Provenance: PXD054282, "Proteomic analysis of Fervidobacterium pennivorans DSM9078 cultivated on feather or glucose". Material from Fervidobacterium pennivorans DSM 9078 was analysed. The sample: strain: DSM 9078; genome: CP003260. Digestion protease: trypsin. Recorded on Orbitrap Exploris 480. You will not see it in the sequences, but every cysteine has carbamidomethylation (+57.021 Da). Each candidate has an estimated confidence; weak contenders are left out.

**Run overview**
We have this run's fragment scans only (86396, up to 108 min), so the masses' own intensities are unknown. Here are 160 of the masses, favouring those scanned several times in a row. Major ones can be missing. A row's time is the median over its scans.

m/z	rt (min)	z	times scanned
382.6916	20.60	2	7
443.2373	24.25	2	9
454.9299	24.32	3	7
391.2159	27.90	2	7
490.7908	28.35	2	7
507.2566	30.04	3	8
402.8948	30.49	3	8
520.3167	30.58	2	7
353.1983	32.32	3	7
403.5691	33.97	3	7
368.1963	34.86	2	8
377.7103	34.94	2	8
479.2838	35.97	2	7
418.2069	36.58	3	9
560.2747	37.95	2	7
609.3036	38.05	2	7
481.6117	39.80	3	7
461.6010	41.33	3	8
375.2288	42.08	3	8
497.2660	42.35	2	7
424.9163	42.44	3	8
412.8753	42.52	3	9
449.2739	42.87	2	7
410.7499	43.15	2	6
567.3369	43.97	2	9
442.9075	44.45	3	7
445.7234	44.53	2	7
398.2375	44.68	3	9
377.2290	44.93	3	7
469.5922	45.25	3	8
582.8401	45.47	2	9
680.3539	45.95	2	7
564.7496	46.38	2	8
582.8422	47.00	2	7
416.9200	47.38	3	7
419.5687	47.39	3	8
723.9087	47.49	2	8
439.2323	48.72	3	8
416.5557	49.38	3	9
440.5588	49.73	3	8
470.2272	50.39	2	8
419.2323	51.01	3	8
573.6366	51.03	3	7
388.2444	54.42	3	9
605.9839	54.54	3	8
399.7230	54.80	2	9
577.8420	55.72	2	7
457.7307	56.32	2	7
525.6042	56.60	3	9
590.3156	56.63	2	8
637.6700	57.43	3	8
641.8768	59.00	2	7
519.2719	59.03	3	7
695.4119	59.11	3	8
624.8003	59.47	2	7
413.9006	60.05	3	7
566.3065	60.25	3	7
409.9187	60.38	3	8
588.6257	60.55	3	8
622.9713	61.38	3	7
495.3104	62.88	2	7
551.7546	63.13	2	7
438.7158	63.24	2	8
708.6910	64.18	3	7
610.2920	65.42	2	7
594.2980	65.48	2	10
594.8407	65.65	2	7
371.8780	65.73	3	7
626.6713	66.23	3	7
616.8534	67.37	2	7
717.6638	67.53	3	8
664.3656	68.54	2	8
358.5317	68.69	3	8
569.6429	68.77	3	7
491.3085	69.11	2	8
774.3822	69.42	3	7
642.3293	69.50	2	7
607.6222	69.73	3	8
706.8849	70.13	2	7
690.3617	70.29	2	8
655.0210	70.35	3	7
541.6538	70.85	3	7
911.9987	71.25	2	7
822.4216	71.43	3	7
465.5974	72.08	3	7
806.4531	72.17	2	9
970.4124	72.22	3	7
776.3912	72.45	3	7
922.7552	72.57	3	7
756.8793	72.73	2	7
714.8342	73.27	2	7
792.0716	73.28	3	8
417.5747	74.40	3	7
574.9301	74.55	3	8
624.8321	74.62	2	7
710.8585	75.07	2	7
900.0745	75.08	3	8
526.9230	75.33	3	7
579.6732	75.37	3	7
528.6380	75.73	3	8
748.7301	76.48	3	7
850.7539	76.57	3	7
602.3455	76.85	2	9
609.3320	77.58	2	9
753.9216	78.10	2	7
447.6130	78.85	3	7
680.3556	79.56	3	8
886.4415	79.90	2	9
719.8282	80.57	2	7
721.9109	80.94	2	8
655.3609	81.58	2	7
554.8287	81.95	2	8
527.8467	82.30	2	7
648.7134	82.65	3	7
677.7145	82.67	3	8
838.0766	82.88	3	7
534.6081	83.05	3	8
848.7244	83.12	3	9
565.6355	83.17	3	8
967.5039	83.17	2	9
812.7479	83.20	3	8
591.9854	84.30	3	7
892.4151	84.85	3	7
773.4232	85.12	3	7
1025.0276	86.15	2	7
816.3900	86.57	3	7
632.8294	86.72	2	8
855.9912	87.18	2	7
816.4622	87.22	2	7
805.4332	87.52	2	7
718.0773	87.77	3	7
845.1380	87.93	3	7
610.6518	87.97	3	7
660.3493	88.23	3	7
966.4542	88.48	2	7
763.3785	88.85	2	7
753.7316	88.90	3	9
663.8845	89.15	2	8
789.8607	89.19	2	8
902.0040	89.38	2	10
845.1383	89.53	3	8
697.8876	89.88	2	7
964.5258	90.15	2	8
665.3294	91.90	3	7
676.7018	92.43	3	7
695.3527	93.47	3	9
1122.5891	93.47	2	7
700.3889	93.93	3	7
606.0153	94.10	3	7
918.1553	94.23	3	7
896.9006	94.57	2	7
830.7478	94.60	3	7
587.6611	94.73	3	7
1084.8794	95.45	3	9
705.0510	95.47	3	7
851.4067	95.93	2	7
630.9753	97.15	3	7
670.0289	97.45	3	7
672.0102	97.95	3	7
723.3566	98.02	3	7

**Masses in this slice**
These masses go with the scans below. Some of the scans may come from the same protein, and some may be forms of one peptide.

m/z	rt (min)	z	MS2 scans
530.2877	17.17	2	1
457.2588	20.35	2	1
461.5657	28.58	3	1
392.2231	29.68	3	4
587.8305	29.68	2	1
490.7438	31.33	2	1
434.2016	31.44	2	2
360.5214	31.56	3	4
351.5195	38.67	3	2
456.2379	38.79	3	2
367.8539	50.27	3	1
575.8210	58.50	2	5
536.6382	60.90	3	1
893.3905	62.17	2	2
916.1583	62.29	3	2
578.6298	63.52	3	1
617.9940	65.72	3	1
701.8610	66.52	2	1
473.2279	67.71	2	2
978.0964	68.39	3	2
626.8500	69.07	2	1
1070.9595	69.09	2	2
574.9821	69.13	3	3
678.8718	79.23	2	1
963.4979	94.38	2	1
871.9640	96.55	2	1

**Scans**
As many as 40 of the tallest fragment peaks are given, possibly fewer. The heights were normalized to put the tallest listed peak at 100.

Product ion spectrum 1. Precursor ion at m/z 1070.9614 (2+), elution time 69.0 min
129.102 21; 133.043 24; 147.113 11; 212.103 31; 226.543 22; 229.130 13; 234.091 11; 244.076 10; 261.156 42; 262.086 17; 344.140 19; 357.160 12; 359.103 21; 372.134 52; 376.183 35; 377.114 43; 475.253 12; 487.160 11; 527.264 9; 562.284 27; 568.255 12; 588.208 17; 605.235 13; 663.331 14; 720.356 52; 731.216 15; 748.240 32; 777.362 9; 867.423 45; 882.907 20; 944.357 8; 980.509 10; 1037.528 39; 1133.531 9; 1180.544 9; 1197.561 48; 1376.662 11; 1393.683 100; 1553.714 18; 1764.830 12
Proposed peptide: CTDPNCPVCGLFGTSVDNK - secure
From: CRISPR system Cms endoribonuclease Csm3 (Ferpe_1552, H9UDM6)
Annotated peaks: 147.113: y1, 261.156: y2, 376.183: y3, 475.253: y4, 562.284: y5, 663.331: y6, 720.356: y7, 867.423: y8, 980.509: y9, 1037.528: y10, 1197.561: y11, 1393.683: y13, 1553.714: y14, 777.362: y14(2+), 882.907: y16(2+), 262.086: b2, 377.114: b3, 588.208: b5, 748.240: b6, 944.357: b8, 129.102: y1-H2O, 1376.662: y13-NH3, 244.076: b2-H2O, 359.103: b3-H2O, 731.216: b6-NH3, 133.043: a1, 234.091: a2, 212.103: internal-PN, 357.160: internal-CPV, 372.134: internal-PNC, 487.160: internal-DPNC, 527.264: internal-PVCGL, 568.255: internal-PNCPV

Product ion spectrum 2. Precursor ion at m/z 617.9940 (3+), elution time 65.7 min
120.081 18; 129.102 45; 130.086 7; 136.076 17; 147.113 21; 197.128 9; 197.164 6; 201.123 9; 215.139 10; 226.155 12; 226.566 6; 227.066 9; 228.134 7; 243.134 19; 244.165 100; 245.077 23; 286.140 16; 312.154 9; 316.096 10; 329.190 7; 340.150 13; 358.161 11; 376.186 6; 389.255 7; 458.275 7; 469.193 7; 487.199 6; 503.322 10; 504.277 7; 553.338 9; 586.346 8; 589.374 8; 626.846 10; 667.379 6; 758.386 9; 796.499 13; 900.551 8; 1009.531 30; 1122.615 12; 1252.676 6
Proposed peptide: EDLEIGGLDNPVIKDPK - probable
From: CRISPR system Cms endoribonuclease Csm3 (Ferpe_1552, H9UDM6)
Annotated peaks: 147.113: y1, 244.165: y2, 796.499: y7, 1252.676: y12, 626.846: y12(2+), 245.077: b2, 358.161: b3, 487.199: b4, 129.102: y1-H2O, 130.086: y1-NH3, 226.155: y2-H2O, 504.277: y9-H2O(2+), 227.066: b2-H2O, 340.150: b3-H2O, 469.193: b4-H2O, 197.128: internal-PV, 215.139: internal-LE-CO, 228.134: internal-IGG, 243.134: internal-LE, 286.140: internal-GLD, 553.338: internal-PVIKD

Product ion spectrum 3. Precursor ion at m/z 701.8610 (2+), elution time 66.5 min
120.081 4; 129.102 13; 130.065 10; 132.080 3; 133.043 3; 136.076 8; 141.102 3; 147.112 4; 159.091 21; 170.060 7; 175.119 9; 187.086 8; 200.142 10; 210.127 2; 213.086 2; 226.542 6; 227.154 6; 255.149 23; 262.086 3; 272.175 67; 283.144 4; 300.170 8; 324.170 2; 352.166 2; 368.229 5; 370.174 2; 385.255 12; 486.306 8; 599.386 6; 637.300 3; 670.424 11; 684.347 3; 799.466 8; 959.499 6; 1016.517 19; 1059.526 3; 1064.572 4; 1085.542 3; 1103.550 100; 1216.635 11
Proposed peptide: WISGCEALTPIR - secure
From: HD superfamily hydrolase (Ferpe_1347, H9UD31)
Annotated peaks: 175.119: y1, 385.255: y3, 486.306: y4, 599.386: y5, 670.424: y6, 799.466: y7, 959.499: y8, 1016.517: y9, 1103.550: y10, 1216.635: y11, 300.170: b2, 368.229: y3-NH3, 1085.542: y10-H2O, 272.175: a2, 133.043: immonium C(cam), 159.091: immonium W

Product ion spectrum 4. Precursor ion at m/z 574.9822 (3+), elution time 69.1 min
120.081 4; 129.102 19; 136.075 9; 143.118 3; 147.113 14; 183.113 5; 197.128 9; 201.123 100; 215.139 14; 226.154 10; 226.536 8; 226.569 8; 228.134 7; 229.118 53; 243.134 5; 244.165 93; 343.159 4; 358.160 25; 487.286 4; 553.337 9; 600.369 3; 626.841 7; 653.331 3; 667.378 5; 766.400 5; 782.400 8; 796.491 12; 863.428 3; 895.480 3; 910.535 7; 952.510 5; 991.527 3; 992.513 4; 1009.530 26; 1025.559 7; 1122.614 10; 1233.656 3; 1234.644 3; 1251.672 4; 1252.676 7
Relative to scan 2, the neutral mass is about 129.04 Da lighter. The peaks in common include that scan's y1, y2, y7, y12 and y12(2+). Moved by the same mass: scan 2's b4 to 358.160 (b3 here).
Proposed peptide: DLEIGGLDNPVIKDPK - secure
From: CRISPR system Cms endoribonuclease Csm3 (Ferpe_1552, H9UDM6)
Annotated peaks: 147.113: y1, 244.165: y2, 487.286: y4, 600.369: y5, 796.491: y7, 910.535: y8, 1025.559: y9, 1252.676: y12, 626.841: y12(2+), 229.118: b2, 358.160: b3, 129.102: y1-H2O, 226.154: y2-H2O, 201.123: a2, 197.128: internal-PV, 215.139: internal-LE-CO, 228.134: internal-IGG, 243.134: internal-LE, 343.159: internal-LDN, 553.337: internal-PVIKD

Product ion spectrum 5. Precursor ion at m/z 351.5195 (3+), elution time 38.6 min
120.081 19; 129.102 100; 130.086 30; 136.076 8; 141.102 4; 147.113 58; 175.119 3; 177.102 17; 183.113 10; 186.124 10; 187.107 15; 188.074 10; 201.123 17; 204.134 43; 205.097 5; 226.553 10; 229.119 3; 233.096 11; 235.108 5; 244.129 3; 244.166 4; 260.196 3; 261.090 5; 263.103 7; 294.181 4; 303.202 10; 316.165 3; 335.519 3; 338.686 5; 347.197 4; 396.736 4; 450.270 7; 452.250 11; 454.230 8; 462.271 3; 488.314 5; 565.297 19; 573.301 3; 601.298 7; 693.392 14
Proposed peptide: MEVKDFVGK - secure
From: CRISPR system Cms endoribonuclease Csm3 (Ferpe_1552, H9UDM6)
Annotated peaks: 147.113: y1, 204.134: y2, 303.202: y3, 450.270: y4, 565.297: y5, 693.392: y6, 347.197: y6(2+), 396.736: y7(2+), 261.090: b2, 129.102: y1-H2O, 130.086: y1-NH3, 186.124: y2-H2O, 187.107: y2-NH3, 338.686: y6-NH3(2+), 452.250: y8-H2O(2+), 233.096: a2, 201.123: internal-EV-CO, 229.119: internal-EV, 235.108: internal-DF-CO, 244.129: internal-KD, 263.103: internal-DF, 120.081: immonium F

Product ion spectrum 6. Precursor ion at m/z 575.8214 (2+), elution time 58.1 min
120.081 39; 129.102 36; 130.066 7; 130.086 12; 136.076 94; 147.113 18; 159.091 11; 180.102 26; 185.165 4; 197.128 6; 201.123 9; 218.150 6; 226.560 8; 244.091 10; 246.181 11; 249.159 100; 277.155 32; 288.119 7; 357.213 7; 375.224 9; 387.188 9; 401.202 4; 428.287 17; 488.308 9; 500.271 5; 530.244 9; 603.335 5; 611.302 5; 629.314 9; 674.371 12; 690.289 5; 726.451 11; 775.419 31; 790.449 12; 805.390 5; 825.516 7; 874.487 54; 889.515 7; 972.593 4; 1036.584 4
Proposed peptide: YIVTADIEVK - secure
From: CRISPR system Cms endoribonuclease Csm3 (Ferpe_1552, H9UDM6)
Annotated peaks: 147.113: y1, 246.181: y2, 375.224: y3, 488.308: y4, 603.335: y5, 674.371: y6, 775.419: y7, 874.487: y8, 277.155: b2, 129.102: y1-H2O, 130.086: y1-NH3, 357.213: y3-H2O, 249.159: a2, 201.123: internal-VT, 288.119: internal-TAD, 387.188: internal-VTAD, 401.202: internal-TADI, 136.076: immonium Y
Probably mixed in: LM[Oxidation]DQWFVSM[Oxidation]KPLAK, charge 3, m/z 575.96; its peaks: 218.150: y2, 428.287: y4, 690.289: b5, 790.449: y7, 889.515: y8, 1036.584: y9

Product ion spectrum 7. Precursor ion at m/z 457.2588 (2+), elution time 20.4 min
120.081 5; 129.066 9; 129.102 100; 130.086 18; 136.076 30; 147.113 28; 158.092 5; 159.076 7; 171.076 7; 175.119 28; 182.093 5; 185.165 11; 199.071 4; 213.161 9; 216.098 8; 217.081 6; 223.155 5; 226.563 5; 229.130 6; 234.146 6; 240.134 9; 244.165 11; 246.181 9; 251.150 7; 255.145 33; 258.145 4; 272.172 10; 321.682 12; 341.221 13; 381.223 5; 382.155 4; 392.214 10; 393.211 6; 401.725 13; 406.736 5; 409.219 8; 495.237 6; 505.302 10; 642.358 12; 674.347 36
Proposed peptide: TGLHIGTSK - secure
From: CRISPR system Cms endoribonuclease Csm3 (Ferpe_1552, H9UDM6)
Annotated peaks: 147.113: y1, 234.146: y2, 392.214: y4, 505.302: y5, 642.358: y6, 321.682: y6(2+), 406.736: y8(2+), 159.076: b2, 409.219: b4, 129.102: y1-H2O, 130.086: y1-NH3, 244.165: a3, 381.223: a4

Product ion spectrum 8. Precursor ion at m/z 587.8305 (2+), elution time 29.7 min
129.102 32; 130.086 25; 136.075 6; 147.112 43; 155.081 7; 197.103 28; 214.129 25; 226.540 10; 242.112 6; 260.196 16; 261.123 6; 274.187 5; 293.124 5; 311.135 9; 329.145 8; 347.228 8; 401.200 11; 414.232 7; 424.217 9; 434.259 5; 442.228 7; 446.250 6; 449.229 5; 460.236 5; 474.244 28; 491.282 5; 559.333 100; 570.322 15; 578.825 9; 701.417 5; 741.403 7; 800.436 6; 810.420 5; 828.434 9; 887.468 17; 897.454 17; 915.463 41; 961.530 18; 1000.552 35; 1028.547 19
Proposed peptide: GRPYIPGSSLK - secure
From: CRISPR system Cms endoribonuclease Csm3 (Ferpe_1552, H9UDM6)
Annotated peaks: 147.112: y1, 260.196: y2, 347.228: y3, 434.259: y4, 491.282: y5, 701.417: y7, 961.530: y9, 214.129: b2, 474.244: b4, 741.403: b7, 828.434: b8, 915.463: b9, 1028.547: b10, 129.102: y1-H2O, 130.086: y1-NH3, 570.322: y6-H2O, 197.103: b2-NH3, 810.420: b8-H2O, 897.454: b9-H2O, 449.229: b9-H2O(2+), 446.250: a4, 800.436: a8, 887.468: a9, 1000.552: a10, 578.825: prec-H2O(2+), 155.081: internal-PG, 242.112: internal-PGS, 261.123: internal-PY, 329.145: internal-PGSS, 442.228: internal-PGSSL, 136.075: immonium Y

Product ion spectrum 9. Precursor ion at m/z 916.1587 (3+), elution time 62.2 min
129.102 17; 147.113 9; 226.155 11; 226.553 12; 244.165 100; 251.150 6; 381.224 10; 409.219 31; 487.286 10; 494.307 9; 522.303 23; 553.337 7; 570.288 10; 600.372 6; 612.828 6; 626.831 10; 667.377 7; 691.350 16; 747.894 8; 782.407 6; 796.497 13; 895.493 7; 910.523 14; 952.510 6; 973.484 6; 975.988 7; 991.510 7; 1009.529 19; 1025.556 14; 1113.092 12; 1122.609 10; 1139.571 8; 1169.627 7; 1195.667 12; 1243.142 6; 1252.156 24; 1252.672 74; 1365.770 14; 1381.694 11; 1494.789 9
Compared with scan 2, the neutral mass is about 894.49 Da heavier. The peaks in common include scan 2's y1, y2 and y7. Shifted by that mass: scan 2's b2 to 1139.571 (b11 here), b4 to 1381.694 (b13 here).
Proposed peptide: TGLHIGTSKEDLEIGGLDNPVIKDPK - secure
From: CRISPR system Cms endoribonuclease Csm3 (Ferpe_1552, H9UDM6)
Annotated peaks: 147.113: y1, 244.165: y2, 487.286: y4, 600.372: y5, 796.497: y7, 910.523: y8, 1025.556: y9, 1195.667: y11, 1365.770: y13, 1113.092: y21(2+), 1169.627: y22(2+), 409.219: b4, 522.303: b5, 895.493: b9, 1139.571: b11, 570.288: b11(2+), 626.831: b12(2+), 1381.694: b13, 691.350: b13(2+), 1494.789: b14, 747.894: b14(2+), 975.988: b19(2+), 1252.156: b24(2+), 129.102: y1-H2O, 226.155: y2-H2O, 1243.142: b24-H2O(2+), 381.224: a4, 494.307: a5, 251.150: internal-LH, 553.337: internal-PVIKD

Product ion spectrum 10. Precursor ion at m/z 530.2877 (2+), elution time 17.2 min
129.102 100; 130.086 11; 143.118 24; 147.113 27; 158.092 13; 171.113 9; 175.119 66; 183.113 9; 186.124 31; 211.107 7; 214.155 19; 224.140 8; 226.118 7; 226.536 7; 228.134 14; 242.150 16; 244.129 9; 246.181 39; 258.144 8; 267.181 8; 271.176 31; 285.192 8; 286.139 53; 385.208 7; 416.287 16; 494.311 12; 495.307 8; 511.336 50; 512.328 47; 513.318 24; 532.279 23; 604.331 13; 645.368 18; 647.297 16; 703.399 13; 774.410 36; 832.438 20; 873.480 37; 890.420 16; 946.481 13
Proposed peptide: LNEVDDKVK - secure
From: O-methyltransferase (Ferpe_1987, H9UEU2)
Annotated peaks: 147.113: y1, 246.181: y2, 604.331: y5, 703.399: y6, 832.438: y7, 946.481: y8, 228.134: b2, 129.102: y1-H2O, 130.086: y1-NH3, 211.107: b2-NH3

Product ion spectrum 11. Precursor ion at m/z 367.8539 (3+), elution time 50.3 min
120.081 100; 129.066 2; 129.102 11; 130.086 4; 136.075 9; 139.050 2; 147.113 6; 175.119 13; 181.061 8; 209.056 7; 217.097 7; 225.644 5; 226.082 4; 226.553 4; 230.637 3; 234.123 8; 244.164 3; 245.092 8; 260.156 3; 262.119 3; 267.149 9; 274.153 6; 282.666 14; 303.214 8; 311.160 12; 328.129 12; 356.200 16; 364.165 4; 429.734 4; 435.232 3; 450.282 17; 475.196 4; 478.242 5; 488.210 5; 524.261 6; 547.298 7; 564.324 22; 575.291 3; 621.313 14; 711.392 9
Proposed peptide: ENFFNFKR - secure
From: HD superfamily hydrolase (Ferpe_1347, H9UD31)
Annotated peaks: 175.119: y1, 303.214: y2, 450.282: y3, 225.644: y3(2+), 564.324: y4, 282.666: y4(2+), 711.392: y5, 356.200: y5(2+), 429.734: y6(2+), 547.298: y4-NH3, 274.153: y4-NH3(2+), 478.242: y7-NH3(2+), 226.082: b2-H2O, 234.123: internal-NF-CO, 262.119: internal-NF, 120.081: immonium F

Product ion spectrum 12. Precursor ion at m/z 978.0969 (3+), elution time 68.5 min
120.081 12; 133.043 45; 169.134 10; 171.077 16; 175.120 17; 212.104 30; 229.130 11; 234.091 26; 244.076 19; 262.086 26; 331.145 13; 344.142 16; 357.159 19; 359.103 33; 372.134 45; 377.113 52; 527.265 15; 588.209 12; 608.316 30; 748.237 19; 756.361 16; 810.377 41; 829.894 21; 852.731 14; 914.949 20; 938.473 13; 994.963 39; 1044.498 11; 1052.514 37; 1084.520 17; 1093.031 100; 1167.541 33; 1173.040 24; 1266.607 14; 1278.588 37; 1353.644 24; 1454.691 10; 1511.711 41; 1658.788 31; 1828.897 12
Against scan 1, the neutral mass is about 791.36 Da heavier. The peaks in common include that scan's b2, b3, b5 and b6. Shifted by that mass: that scan's y1 to 938.473 (y8 here), y2 to 1052.514 (y9 here), y3 to 1167.541 (y10 here), y4 to 1266.607 (y11 here), y5 to 1353.644 (y12 here).
Proposed peptide: CTDPNCPVCGLFGTSVDNKSDNTFAR - secure
From: CRISPR system Cms endoribonuclease Csm3 (Ferpe_1552, H9UDM6)
Annotated peaks: 175.120: y1, 608.316: y5, 810.377: y7, 938.473: y8, 1052.514: y9, 1167.541: y10, 1266.607: y11, 1353.644: y12, 1454.691: y13, 1511.711: y14, 756.361: y14(2+), 1658.788: y15, 829.894: y15(2+), 1828.897: y17, 914.949: y17(2+), 994.963: y18(2+), 1044.498: y19(2+), 1093.031: y20(2+), 1173.040: y21(2+), 1278.588: y23(2+), 852.731: y23(3+), 262.086: b2, 377.113: b3, 588.209: b5, 748.237: b6, 229.130: y2-NH3, 1084.520: y20-NH3(2+), 244.076: b2-H2O, 359.103: b3-H2O, 133.043: a1, 234.091: a2, 212.104: internal-PN, 331.145: internal-CGL, 357.159: internal-CPV, 372.134: internal-PNC, 527.265: internal-PVCGL, 120.081: immonium F

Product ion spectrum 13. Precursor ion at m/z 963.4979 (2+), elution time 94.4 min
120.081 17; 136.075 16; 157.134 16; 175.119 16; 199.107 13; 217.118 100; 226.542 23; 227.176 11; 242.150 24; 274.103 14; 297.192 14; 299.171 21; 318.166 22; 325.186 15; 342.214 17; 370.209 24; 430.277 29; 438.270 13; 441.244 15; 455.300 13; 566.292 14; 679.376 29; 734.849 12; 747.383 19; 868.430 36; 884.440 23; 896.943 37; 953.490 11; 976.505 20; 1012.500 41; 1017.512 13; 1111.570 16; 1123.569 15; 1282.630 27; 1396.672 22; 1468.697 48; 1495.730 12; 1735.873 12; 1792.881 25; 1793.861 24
Proposed peptide: SILHDLPEAFTGDVITPT - probable
From: HD superfamily hydrolase (Ferpe_1347, H9UD31)
Annotated peaks: 217.118: y2, 318.166: y3, 566.292: b5, 679.376: b6, 976.505: b9, 1123.569: b10, 1396.672: b13, 1495.730: b14, 199.107: y2-H2O, 274.103: internal-TGD, 120.081: immonium F

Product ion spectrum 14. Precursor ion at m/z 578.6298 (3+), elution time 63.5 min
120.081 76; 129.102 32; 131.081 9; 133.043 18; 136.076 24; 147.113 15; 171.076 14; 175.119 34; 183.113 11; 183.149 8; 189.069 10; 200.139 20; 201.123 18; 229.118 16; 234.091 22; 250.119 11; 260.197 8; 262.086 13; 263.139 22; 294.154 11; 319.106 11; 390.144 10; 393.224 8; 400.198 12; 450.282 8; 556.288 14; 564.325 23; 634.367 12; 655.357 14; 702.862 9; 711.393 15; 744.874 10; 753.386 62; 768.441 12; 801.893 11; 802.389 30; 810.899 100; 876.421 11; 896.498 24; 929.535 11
Relative to scan 11, this peptide measures about 632.33 Da heavier. Shared peaks include scan 11's y1, y3, y4 and y5.
Proposed peptide: IDTFRENFFNFKR - secure
From: HD superfamily hydrolase (Ferpe_1347, H9UD31)
Annotated peaks: 175.119: y1, 450.282: y3, 564.325: y4, 711.393: y5, 702.862: y10(2+), 753.386: y11(2+), 810.899: y12(2+), 229.118: b2, 876.421: b7, 744.874: y11-NH3(2+), 801.893: y12-H2O(2+), 802.389: y12-NH3(2+), 201.123: a2, 120.081: immonium F

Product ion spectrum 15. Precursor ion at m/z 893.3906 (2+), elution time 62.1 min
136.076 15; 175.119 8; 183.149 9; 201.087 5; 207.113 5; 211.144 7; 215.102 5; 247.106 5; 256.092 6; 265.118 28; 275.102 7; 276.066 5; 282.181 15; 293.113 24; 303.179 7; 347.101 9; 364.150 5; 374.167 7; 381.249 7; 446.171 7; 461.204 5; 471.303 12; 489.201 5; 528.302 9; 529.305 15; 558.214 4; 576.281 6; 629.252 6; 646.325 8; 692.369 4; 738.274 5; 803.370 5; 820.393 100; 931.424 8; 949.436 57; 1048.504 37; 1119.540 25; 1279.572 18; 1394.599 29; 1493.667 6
Proposed peptide: EYVDCAVEPFSGEAGR - secure
From: HD superfamily hydrolase (Ferpe_1347, H9UD31)
Annotated peaks: 175.119: y1, 303.179: y3, 820.393: y8, 949.436: y9, 1048.504: y10, 1119.540: y11, 1279.572: y12, 1394.599: y13, 1493.667: y14, 293.113: b2, 738.274: b6, 803.370: y8-NH3, 931.424: y9-H2O, 275.102: b2-H2O, 374.167: b3-H2O, 489.201: b4-H2O, 265.118: a2, 201.087: internal-EA, 215.102: internal-VD, 276.066: internal-DC, 347.101: internal-DCA, 446.171: internal-VDCA, 461.204: internal-EPFS, 136.076: immonium Y

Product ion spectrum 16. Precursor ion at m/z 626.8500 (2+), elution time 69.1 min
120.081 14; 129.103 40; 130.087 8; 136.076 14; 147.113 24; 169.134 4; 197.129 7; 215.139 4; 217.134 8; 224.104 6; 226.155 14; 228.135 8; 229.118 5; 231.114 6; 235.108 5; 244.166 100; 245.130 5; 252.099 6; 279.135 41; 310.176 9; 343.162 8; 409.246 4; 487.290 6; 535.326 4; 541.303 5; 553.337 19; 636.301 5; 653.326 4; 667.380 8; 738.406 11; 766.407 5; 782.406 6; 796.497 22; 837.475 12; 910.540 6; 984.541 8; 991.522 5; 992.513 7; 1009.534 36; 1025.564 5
Compared with scan 4, the neutral mass is about 470.24 Da lighter. The peaks in common include scan 4's y1, y2, y4, y7, y8 and y9.
Proposed peptide: GGLDNPVIKDPK - secure
From: CRISPR system Cms endoribonuclease Csm3 (Ferpe_1552, H9UDM6)
Annotated peaks: 147.113: y1, 244.166: y2, 487.290: y4, 796.497: y7, 910.540: y8, 1025.564: y9, 228.135: b3, 343.162: b4, 653.326: b7, 766.407: b8, 1009.534: b10, 129.103: y1-H2O, 130.087: y1-NH3, 226.155: y2-H2O, 636.301: b7-NH3, 991.522: b10-H2O, 992.513: b10-NH3, 169.134: internal-PV-CO, 197.129: internal-PV, 229.118: internal-LD, 553.337: internal-PVIKD

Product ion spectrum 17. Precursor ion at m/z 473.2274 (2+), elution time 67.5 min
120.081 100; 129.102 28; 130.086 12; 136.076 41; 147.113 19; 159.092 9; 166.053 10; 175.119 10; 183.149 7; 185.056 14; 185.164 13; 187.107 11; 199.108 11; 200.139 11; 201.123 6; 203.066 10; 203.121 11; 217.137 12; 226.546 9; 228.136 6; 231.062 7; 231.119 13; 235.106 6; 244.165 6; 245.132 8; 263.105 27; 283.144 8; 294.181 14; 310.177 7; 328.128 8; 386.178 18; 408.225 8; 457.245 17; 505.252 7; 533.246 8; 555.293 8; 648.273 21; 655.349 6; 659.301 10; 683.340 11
Against scan 11, this peptide measures about 156.10 Da lighter. Moved by the same mass: scan 11's y2 to 147.113 (y1 here), y3 to 294.181 (y2 here), y4 to 408.225 (y3 here), y5 to 555.293 (y4 here).
Proposed peptide: ENFFNFK - secure
From: HD superfamily hydrolase (Ferpe_1347, H9UD31)
Annotated peaks: 147.113: y1, 294.181: y2, 408.225: y3, 555.293: y4, 129.102: y1-H2O, 130.086: y1-NH3, 120.081: immonium F

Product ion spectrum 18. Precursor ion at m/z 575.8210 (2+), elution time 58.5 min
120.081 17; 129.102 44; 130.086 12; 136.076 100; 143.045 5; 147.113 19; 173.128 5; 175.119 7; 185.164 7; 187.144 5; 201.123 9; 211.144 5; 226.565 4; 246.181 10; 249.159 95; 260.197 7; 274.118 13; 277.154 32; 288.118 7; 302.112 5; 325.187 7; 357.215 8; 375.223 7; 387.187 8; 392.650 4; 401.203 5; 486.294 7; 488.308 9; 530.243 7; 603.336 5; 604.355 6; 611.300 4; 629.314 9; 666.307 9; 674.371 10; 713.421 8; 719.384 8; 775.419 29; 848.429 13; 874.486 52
Same precursor as scan 6 and at about the same time. Shared peaks include that scan's y1, y2, y3, y4, y5, y6, y7 and y8.
Proposed peptide: YIVTADIEVK - secure
From: CRISPR system Cms endoribonuclease Csm3 (Ferpe_1552, H9UDM6)
Annotated peaks: 147.113: y1, 246.181: y2, 375.223: y3, 488.308: y4, 603.336: y5, 674.371: y6, 775.419: y7, 874.486: y8, 277.154: b2, 129.102: y1-H2O, 130.086: y1-NH3, 357.215: y3-H2O, 249.159: a2, 173.128: internal-VT-CO, 201.123: internal-VT, 288.118: internal-TAD, 387.187: internal-VTAD, 401.203: internal-TADI, 136.076: immonium Y

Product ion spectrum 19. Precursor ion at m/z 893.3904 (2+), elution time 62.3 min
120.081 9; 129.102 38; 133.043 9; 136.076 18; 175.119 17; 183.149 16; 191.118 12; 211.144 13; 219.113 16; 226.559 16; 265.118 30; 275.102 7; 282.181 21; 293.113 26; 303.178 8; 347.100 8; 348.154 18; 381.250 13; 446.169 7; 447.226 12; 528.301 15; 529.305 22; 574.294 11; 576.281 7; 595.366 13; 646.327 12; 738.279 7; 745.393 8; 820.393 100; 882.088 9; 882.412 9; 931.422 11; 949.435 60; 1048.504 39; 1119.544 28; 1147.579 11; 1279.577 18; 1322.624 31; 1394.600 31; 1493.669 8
The same precursor as scan 15 and at about the same time. Recurring here: that scan's y3, y8, y9, y10, y11, y12, y13 and y14.
Proposed peptide: EYVDCAVEPFSGEAGR - secure
From: HD superfamily hydrolase (Ferpe_1347, H9UD31)
Annotated peaks: 175.119: y1, 303.178: y3, 820.393: y8, 949.435: y9, 1048.504: y10, 1119.544: y11, 1279.577: y12, 1394.600: y13, 1493.669: y14, 293.113: b2, 738.279: b6, 931.422: y9-H2O, 275.102: b2-H2O, 265.118: a2, 347.100: internal-DCA, 446.169: internal-VDCA, 120.081: immonium F, 133.043: immonium C(cam), 136.076: immonium Y

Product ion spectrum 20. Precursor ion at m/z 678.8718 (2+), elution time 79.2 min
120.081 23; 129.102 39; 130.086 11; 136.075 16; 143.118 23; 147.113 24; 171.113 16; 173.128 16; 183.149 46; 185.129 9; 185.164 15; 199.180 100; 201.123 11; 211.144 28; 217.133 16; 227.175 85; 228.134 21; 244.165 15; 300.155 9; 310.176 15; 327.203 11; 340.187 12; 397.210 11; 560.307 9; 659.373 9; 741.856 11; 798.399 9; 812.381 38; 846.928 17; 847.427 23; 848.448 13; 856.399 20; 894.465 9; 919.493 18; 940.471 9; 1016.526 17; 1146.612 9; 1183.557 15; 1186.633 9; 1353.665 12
Proposed peptide: VAGLDELVANVEK - secure
From: HD superfamily hydrolase (Ferpe_1347, H9UD31)
Annotated peaks: 147.113: y1, 560.307: y5, 659.373: y6, 1016.526: y9, 1186.633: y11, 171.113: b2, 228.134: b3, 129.102: y1-H2O, 130.086: y1-NH3, 143.118: a2
Probably mixed in: IIIPLEGINEKPEEFYK, charge 3, m/z 678.04; its peaks: 227.175: b2, 310.176: y2, 812.381: y6, 940.471: y7, 1183.557: y9, 1353.665: y11

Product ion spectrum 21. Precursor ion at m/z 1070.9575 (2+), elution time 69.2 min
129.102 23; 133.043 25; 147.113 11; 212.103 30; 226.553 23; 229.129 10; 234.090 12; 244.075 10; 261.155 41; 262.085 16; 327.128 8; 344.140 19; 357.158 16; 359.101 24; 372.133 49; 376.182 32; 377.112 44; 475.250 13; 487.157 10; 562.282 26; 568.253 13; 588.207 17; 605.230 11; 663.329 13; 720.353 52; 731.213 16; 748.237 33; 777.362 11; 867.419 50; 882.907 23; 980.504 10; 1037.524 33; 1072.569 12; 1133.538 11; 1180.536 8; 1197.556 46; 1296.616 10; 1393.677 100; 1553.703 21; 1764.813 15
Same precursor as scan 1 and at about the same time. The peaks in common include that scan's y8, y9, y10, y11, y13, y14, y14(2+) and y16(2+).
Proposed peptide: CTDPNCPVCGLFGTSVDNK - secure
From: CRISPR system Cms endoribonuclease Csm3 (Ferpe_1552, H9UDM6)
Annotated peaks: 147.113: y1, 261.155: y2, 376.182: y3, 475.250: y4, 562.282: y5, 663.329: y6, 720.353: y7, 867.419: y8, 980.504: y9, 1037.524: y10, 1197.556: y11, 1296.616: y12, 1393.677: y13, 1553.703: y14, 777.362: y14(2+), 1764.813: y16, 882.907: y16(2+), 262.085: b2, 377.112: b3, 588.207: b5, 748.237: b6, 129.102: y1-H2O, 1180.536: y11-NH3, 244.075: b2-H2O, 359.101: b3-H2O, 731.213: b6-NH3, 133.043: a1, 234.090: a2, 212.103: internal-PN, 327.128: internal-DPN, 357.158: internal-CPV, 372.133: internal-PNC, 487.157: internal-DPNC, 568.253: internal-PNCPV

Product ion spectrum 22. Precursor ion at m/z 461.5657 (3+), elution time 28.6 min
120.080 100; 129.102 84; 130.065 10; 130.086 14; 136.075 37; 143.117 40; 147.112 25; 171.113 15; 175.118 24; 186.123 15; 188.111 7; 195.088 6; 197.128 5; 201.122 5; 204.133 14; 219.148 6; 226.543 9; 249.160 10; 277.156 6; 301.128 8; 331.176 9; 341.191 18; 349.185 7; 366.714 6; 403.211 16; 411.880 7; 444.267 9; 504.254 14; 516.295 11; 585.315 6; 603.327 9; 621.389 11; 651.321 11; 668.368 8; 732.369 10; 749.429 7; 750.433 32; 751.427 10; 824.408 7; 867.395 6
Proposed peptide: M[Oxidation]RVLSEFYHGK - secure
From: CRISPR system Cms endoribonuclease Csm3 (Ferpe_1552, H9UDM6)
Annotated peaks: 147.112: y1, 204.133: y2, 341.191: y3, 504.254: y4, 651.321: y5, 867.395: y7, 403.211: b3, 516.295: b4, 603.327: b5, 732.369: b6, 129.102: y1-H2O, 130.086: y1-NH3, 186.123: y2-H2O, 585.315: b5-H2O, 668.368: b6-CH4SO, 195.088: internal-HG, 201.122: internal-LS, 301.128: internal-YH, 120.080: immonium F, 136.075: immonium Y

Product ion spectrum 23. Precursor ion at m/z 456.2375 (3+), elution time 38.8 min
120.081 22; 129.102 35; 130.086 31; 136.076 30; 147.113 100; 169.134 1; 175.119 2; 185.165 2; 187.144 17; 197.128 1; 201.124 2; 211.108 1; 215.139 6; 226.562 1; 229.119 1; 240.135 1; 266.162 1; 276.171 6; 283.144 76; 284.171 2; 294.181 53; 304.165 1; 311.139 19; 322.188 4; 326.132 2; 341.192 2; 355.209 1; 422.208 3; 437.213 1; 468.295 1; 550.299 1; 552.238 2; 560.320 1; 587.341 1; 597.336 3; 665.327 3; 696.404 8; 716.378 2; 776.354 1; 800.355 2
Against scan 22, the neutral mass is about 15.98 Da lighter. Shared peaks include scan 22's y1 and y3. Shifted by that mass: scan 22's b5 to 587.341, b6 to 716.378.
Proposed peptide: MRVLSEFYHGK - favoured; MRVLSEFYGHK - outside chance
From: CRISPR system Cms endoribonuclease Csm3 (Ferpe_1552, H9UDM6), if the peptide is right
Annotated peaks under the best match: 147.113: y1, 341.192: y3, 587.341: b5, 716.378: b6, 129.102: y1-H2O, 130.086: y1-NH3, 201.124: internal-LS, 283.144: internal-FY-CO, 311.139: internal-FY, 120.081: immonium F, 136.076: immonium Y

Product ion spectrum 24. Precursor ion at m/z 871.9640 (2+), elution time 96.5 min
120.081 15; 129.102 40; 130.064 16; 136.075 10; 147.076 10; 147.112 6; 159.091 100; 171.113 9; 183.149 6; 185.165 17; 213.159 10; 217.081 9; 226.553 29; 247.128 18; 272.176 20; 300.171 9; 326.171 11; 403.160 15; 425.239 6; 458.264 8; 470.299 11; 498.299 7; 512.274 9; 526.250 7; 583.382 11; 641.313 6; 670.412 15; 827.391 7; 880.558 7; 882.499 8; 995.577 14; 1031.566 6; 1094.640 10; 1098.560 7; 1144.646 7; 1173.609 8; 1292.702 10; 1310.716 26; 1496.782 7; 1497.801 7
Proposed peptide: LVKEISPIDVSEWID - secure
From: HD superfamily hydrolase (Ferpe_1347, H9UD31)
Annotated peaks: 247.128: y2, 213.159: b2, 470.299: b4, 583.382: b5, 670.412: b6, 880.558: b8, 995.577: b9, 498.299: b9(2+), 1094.640: b10, 1310.716: b12, 1496.782: b13, 1292.702: b12-H2O, 185.165: a2, 217.081: internal-SE, 272.176: internal-WI-CO, 300.171: internal-WI, 326.171: internal-PID, 403.160: internal-SEW, 425.239: internal-PIDV, 458.264: internal-KEIS, 512.274: internal-PIDVS, 641.313: internal-PIDVSE, 159.091: immonium W

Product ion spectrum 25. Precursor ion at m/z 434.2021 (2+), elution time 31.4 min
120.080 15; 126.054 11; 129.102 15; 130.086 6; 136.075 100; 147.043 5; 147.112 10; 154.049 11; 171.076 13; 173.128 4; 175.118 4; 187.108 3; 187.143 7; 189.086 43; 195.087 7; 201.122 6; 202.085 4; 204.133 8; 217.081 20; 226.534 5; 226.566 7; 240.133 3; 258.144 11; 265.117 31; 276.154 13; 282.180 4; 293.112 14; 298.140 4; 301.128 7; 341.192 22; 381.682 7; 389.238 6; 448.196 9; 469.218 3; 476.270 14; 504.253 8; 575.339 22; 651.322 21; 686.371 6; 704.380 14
Relative to scan 22, this peptide measures about 515.29 Da lighter. Recurring here: that scan's y1, y2, y3, y4 and y5. Moved by the same mass: scan 22's b6 to 217.081 (b2 here).
Proposed peptide: SEFYHGK - secure
From: CRISPR system Cms endoribonuclease Csm3 (Ferpe_1552, H9UDM6)
Annotated peaks: 147.112: y1, 204.133: y2, 341.192: y3, 504.253: y4, 651.322: y5, 217.081: b2, 129.102: y1-H2O, 130.086: y1-NH3, 187.108: y2-NH3, 381.682: y6-H2O(2+), 189.086: a2, 195.087: internal-HG, 301.128: internal-YH, 448.196: internal-FYH, 120.080: immonium F, 136.075: immonium Y

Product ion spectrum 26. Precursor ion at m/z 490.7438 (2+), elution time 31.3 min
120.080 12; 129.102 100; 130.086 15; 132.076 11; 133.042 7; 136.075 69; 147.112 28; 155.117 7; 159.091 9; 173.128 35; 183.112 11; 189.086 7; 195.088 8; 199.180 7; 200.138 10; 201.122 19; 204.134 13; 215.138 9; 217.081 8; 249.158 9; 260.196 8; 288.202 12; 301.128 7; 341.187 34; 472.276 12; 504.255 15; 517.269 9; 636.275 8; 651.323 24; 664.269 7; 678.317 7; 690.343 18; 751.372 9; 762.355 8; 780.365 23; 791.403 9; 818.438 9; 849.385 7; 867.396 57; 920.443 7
Compared with scan 25, the neutral mass is about 113.08 Da heavier. The peaks in common include scan 25's y1, y2, y4 and y5.
Proposed peptide: LSEFYHGK - secure
From: CRISPR system Cms endoribonuclease Csm3 (Ferpe_1552, H9UDM6)
Annotated peaks: 147.112: y1, 204.134: y2, 504.255: y4, 651.323: y5, 780.365: y6, 867.396: y7, 201.122: b2, 129.102: y1-H2O, 130.086: y1-NH3, 762.355: y6-H2O, 849.385: y7-H2O, 183.112: b2-H2O, 173.128: a2, 189.086: internal-SE-CO, 195.088: internal-HG, 217.081: internal-SE, 301.128: internal-YH, 120.080: immonium F, 136.075: immonium Y

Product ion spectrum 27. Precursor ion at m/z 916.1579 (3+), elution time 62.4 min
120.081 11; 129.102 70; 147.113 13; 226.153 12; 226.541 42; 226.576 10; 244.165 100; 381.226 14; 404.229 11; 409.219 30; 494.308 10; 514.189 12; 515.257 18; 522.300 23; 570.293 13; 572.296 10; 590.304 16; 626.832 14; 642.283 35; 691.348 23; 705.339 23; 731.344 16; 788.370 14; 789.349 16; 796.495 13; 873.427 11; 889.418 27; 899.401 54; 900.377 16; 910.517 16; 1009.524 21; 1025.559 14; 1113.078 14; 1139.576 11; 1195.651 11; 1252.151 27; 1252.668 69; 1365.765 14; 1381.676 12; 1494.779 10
Same precursor as scan 9 and at about the same time. The peaks in common include scan 9's b24(2+), y1, y2, y7, y9, y11, y13 and y21(2+).
Proposed peptide: TGLHIGTSKEDLEIGGLDNPVIKDPK - probable
From: CRISPR system Cms endoribonuclease Csm3 (Ferpe_1552, H9UDM6)
Annotated peaks: 147.113: y1, 244.165: y2, 796.495: y7, 1025.559: y9, 1195.651: y11, 1365.765: y13, 1113.078: y21(2+), 409.219: b4, 522.300: b5, 1139.576: b11, 570.293: b11(2+), 1252.668: b12, 626.832: b12(2+), 1381.676: b13, 691.348: b13(2+), 1494.779: b14, 1252.151: b24(2+), 129.102: y1-H2O, 226.153: y2-H2O, 381.226: a4, 494.308: a5

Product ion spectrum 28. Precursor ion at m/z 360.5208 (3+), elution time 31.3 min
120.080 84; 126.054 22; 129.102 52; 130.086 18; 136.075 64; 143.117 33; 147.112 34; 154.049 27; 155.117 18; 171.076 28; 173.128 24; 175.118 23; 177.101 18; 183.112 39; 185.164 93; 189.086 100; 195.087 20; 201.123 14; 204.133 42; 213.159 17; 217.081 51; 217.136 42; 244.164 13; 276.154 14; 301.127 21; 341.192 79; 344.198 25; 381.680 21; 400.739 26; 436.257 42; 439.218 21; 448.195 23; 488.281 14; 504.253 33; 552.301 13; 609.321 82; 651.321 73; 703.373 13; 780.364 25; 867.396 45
Relative to scan 26, this peptide measures about 99.07 Da heavier. The peaks in common include that scan's y1, y2, y4, y5, y6 and y7.
Proposed peptide: VLSEFYHGK - secure
From: CRISPR system Cms endoribonuclease Csm3 (Ferpe_1552, H9UDM6)
Annotated peaks: 147.112: y1, 204.133: y2, 341.192: y3, 504.253: y4, 651.321: y5, 780.364: y6, 867.396: y7, 213.159: b2, 129.102: y1-H2O, 130.086: y1-NH3, 381.680: y6-H2O(2+), 185.164: a2, 173.128: internal-LS-CO, 183.112: internal-LS-H2O, 189.086: internal-SE-CO, 195.087: internal-HG, 201.123: internal-LS, 217.081: internal-SE, 301.127: internal-YH, 448.195: internal-FYH, 120.080: immonium F, 136.075: immonium Y

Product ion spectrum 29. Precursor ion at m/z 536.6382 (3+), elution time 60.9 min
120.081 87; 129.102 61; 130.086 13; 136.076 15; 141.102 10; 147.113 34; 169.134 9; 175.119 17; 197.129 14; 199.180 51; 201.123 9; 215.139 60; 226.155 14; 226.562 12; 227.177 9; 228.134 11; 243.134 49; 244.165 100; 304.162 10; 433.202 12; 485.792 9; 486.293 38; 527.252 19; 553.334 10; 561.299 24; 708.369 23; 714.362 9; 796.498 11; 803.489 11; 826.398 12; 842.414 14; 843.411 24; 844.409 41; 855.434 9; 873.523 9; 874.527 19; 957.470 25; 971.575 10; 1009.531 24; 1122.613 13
Relative to scan 4, this peptide measures about 115.03 Da lighter. Recurring here: scan 4's y1, y2 and y7. Moved by the same mass: that scan's b3 to 243.134 (b2 here).
Proposed peptide: LEIGGLDNPVIKDPK - probable
From: CRISPR system Cms endoribonuclease Csm3 (Ferpe_1552, H9UDM6)
Annotated peaks: 147.113: y1, 244.165: y2, 796.498: y7, 243.134: b2, 129.102: y1-H2O, 130.086: y1-NH3, 226.155: y2-H2O, 215.139: a2, 228.134: internal-IGG, 553.334: internal-PVIKD

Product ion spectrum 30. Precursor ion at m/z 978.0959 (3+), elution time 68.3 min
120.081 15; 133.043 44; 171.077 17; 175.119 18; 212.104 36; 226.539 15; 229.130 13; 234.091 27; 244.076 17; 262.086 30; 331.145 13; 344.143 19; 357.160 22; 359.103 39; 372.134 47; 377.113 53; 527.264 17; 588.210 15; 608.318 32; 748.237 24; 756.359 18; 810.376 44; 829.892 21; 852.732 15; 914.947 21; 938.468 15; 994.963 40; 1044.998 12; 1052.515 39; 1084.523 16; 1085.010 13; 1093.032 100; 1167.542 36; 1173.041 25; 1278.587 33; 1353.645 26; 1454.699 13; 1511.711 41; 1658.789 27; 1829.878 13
The same precursor as scan 12 and at about the same time. Recurring here: scan 12's y15, y15(2+), y17(2+), y18(2+), y20(2+), y21(2+), y23(2+) and y23(3+).
Proposed peptide: CTDPNCPVCGLFGTSVDNKSDNTFAR - secure
From: CRISPR system Cms endoribonuclease Csm3 (Ferpe_1552, H9UDM6)
Annotated peaks: 175.119: y1, 608.318: y5, 810.376: y7, 938.468: y8, 1052.515: y9, 1167.542: y10, 1353.645: y12, 1454.699: y13, 1511.711: y14, 756.359: y14(2+), 1658.789: y15, 829.892: y15(2+), 914.947: y17(2+), 994.963: y18(2+), 1093.032: y20(2+), 1173.041: y21(2+), 1278.587: y23(2+), 852.732: y23(3+), 262.086: b2, 377.113: b3, 588.210: b5, 748.237: b6, 229.130: y2-NH3, 244.076: b2-H2O, 359.103: b3-H2O, 133.043: a1, 234.091: a2, 212.104: internal-PN, 331.145: internal-CGL, 357.160: internal-CPV, 372.134: internal-PNC, 527.264: internal-PVCGL, 120.081: immonium F

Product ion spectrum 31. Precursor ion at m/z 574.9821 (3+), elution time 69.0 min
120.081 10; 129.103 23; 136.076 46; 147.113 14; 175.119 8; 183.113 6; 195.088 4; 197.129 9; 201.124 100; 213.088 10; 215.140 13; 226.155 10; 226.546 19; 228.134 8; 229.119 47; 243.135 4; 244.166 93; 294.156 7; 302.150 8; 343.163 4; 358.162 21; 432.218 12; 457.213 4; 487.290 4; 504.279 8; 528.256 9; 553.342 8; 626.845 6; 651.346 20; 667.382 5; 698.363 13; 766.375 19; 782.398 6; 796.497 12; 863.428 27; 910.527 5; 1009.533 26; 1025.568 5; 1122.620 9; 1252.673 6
The same precursor as scan 4 and at about the same time. The peaks in common include that scan's y1, y2, y4, y7, y8, y9, y12 and y12(2+).
Proposed peptide: DLEIGGLDNPVIKDPK - secure
From: CRISPR system Cms endoribonuclease Csm3 (Ferpe_1552, H9UDM6)
Annotated peaks: 147.113: y1, 244.166: y2, 487.290: y4, 796.497: y7, 910.527: y8, 1025.568: y9, 1252.673: y12, 626.845: y12(2+), 229.119: b2, 358.162: b3, 528.256: b5, 698.363: b7, 129.103: y1-H2O, 226.155: y2-H2O, 504.279: y9-H2O(2+), 201.124: a2, 197.129: internal-PV, 213.088: internal-DP, 215.140: internal-LE-CO, 228.134: internal-IGG, 243.135: internal-LE, 343.163: internal-LDN

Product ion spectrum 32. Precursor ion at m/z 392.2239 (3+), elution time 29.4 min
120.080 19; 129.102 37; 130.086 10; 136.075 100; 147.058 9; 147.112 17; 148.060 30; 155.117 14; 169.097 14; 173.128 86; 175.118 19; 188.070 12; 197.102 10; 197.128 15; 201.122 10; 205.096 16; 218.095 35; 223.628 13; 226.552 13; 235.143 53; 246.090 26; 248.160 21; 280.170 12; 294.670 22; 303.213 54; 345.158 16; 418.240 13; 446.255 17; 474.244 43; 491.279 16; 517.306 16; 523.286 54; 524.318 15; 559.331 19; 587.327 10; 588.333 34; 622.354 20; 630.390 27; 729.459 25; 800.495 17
Same neutral mass as scan 8, in a different charge state and at about the same time. The peaks in common include scan 8's b4, y1 and y5.
Proposed peptide: GRPYIPGSSLK - secure
From: CRISPR system Cms endoribonuclease Csm3 (Ferpe_1552, H9UDM6)
Annotated peaks: 147.112: y1, 491.279: y5, 588.333: y6, 294.670: y6(2+), 474.244: b4, 587.327: b5, 129.102: y1-H2O, 130.086: y1-NH3, 197.102: b2-NH3, 559.331: a5, 136.075: immonium Y

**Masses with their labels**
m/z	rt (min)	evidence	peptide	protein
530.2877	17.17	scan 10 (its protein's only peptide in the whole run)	LNEVDDKVK	O-methyltransferase (H9UEU2) (rests on one peptide)
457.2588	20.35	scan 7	TGLHIGTSK	CRISPR system Cms endoribonuclease Csm3 (H9UDM6)
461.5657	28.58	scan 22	M[Oxidation]RVLSEFYHGK	CRISPR system Cms endoribonuclease Csm3 (H9UDM6)
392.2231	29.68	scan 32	GRPYIPGSSLK	CRISPR system Cms endoribonuclease Csm3 (H9UDM6)
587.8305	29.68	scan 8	GRPYIPGSSLK	CRISPR system Cms endoribonuclease Csm3 (H9UDM6)
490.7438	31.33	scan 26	LSEFYHGK	CRISPR system Cms endoribonuclease Csm3 (H9UDM6)
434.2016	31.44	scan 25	SEFYHGK	CRISPR system Cms endoribonuclease Csm3 (H9UDM6)
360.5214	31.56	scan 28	VLSEFYHGK	CRISPR system Cms endoribonuclease Csm3 (H9UDM6)
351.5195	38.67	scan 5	MEVKDFVGK	CRISPR system Cms endoribonuclease Csm3 (H9UDM6)
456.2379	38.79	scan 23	MRVLSEFYHGK (uncertain)	CRISPR system Cms endoribonuclease Csm3 (H9UDM6), if the peptide is right
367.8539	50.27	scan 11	ENFFNFKR	HD superfamily hydrolase (H9UD31)
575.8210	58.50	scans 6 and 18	YIVTADIEVK	CRISPR system Cms endoribonuclease Csm3 (H9UDM6)
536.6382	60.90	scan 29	LEIGGLDNPVIKDPK	CRISPR system Cms endoribonuclease Csm3 (H9UDM6)
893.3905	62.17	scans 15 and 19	EYVDCAVEPFSGEAGR	HD superfamily hydrolase (H9UD31)
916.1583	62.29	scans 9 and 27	TGLHIGTSKEDLEIGGLDNPVIKDPK	CRISPR system Cms endoribonuclease Csm3 (H9UDM6)
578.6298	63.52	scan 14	IDTFRENFFNFKR	HD superfamily hydrolase (H9UD31)
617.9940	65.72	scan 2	EDLEIGGLDNPVIKDPK	CRISPR system Cms endoribonuclease Csm3 (H9UDM6)
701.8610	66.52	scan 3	WISGCEALTPIR	HD superfamily hydrolase (H9UD31)
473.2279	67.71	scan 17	ENFFNFK	HD superfamily hydrolase (H9UD31)
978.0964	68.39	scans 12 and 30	CTDPNCPVCGLFGTSVDNKSDNTFAR	CRISPR system Cms endoribonuclease Csm3 (H9UDM6)
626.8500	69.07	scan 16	GGLDNPVIKDPK	CRISPR system Cms endoribonuclease Csm3 (H9UDM6)
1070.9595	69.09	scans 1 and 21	CTDPNCPVCGLFGTSVDNK	CRISPR system Cms endoribonuclease Csm3 (H9UDM6)
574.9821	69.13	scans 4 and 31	DLEIGGLDNPVIKDPK	CRISPR system Cms endoribonuclease Csm3 (H9UDM6)
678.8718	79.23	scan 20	VAGLDELVANVEK	HD superfamily hydrolase (H9UD31)
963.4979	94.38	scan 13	SILHDLPEAFTGDVITPT	HD superfamily hydrolase (H9UD31)
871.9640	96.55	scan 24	LVKEISPIDVSEWID	HD superfamily hydrolase (H9UD31)

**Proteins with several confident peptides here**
- Scans 1, 2, 4, 5, 6, 7, 8, 9, 12, 16, 18, 21, 22, 25, 26, 27, 28, 29, 30, 31 and 32: 15 peptides of CRISPR system Cms endoribonuclease Csm3 (Ferpe_1552, H9UDM6). These scans cover residues 1-56, 59-69 and 79-104 of its 241 residues. Scan 23 may belong here too.
- Scans 3, 11, 13, 14, 15, 17, 19, 20 and 24: 8 peptides of HD superfamily hydrolase (Ferpe_1347, H9UD31). These scans cover residues 237-254, 258-270, 276-303 and 327-354 of its 361 residues.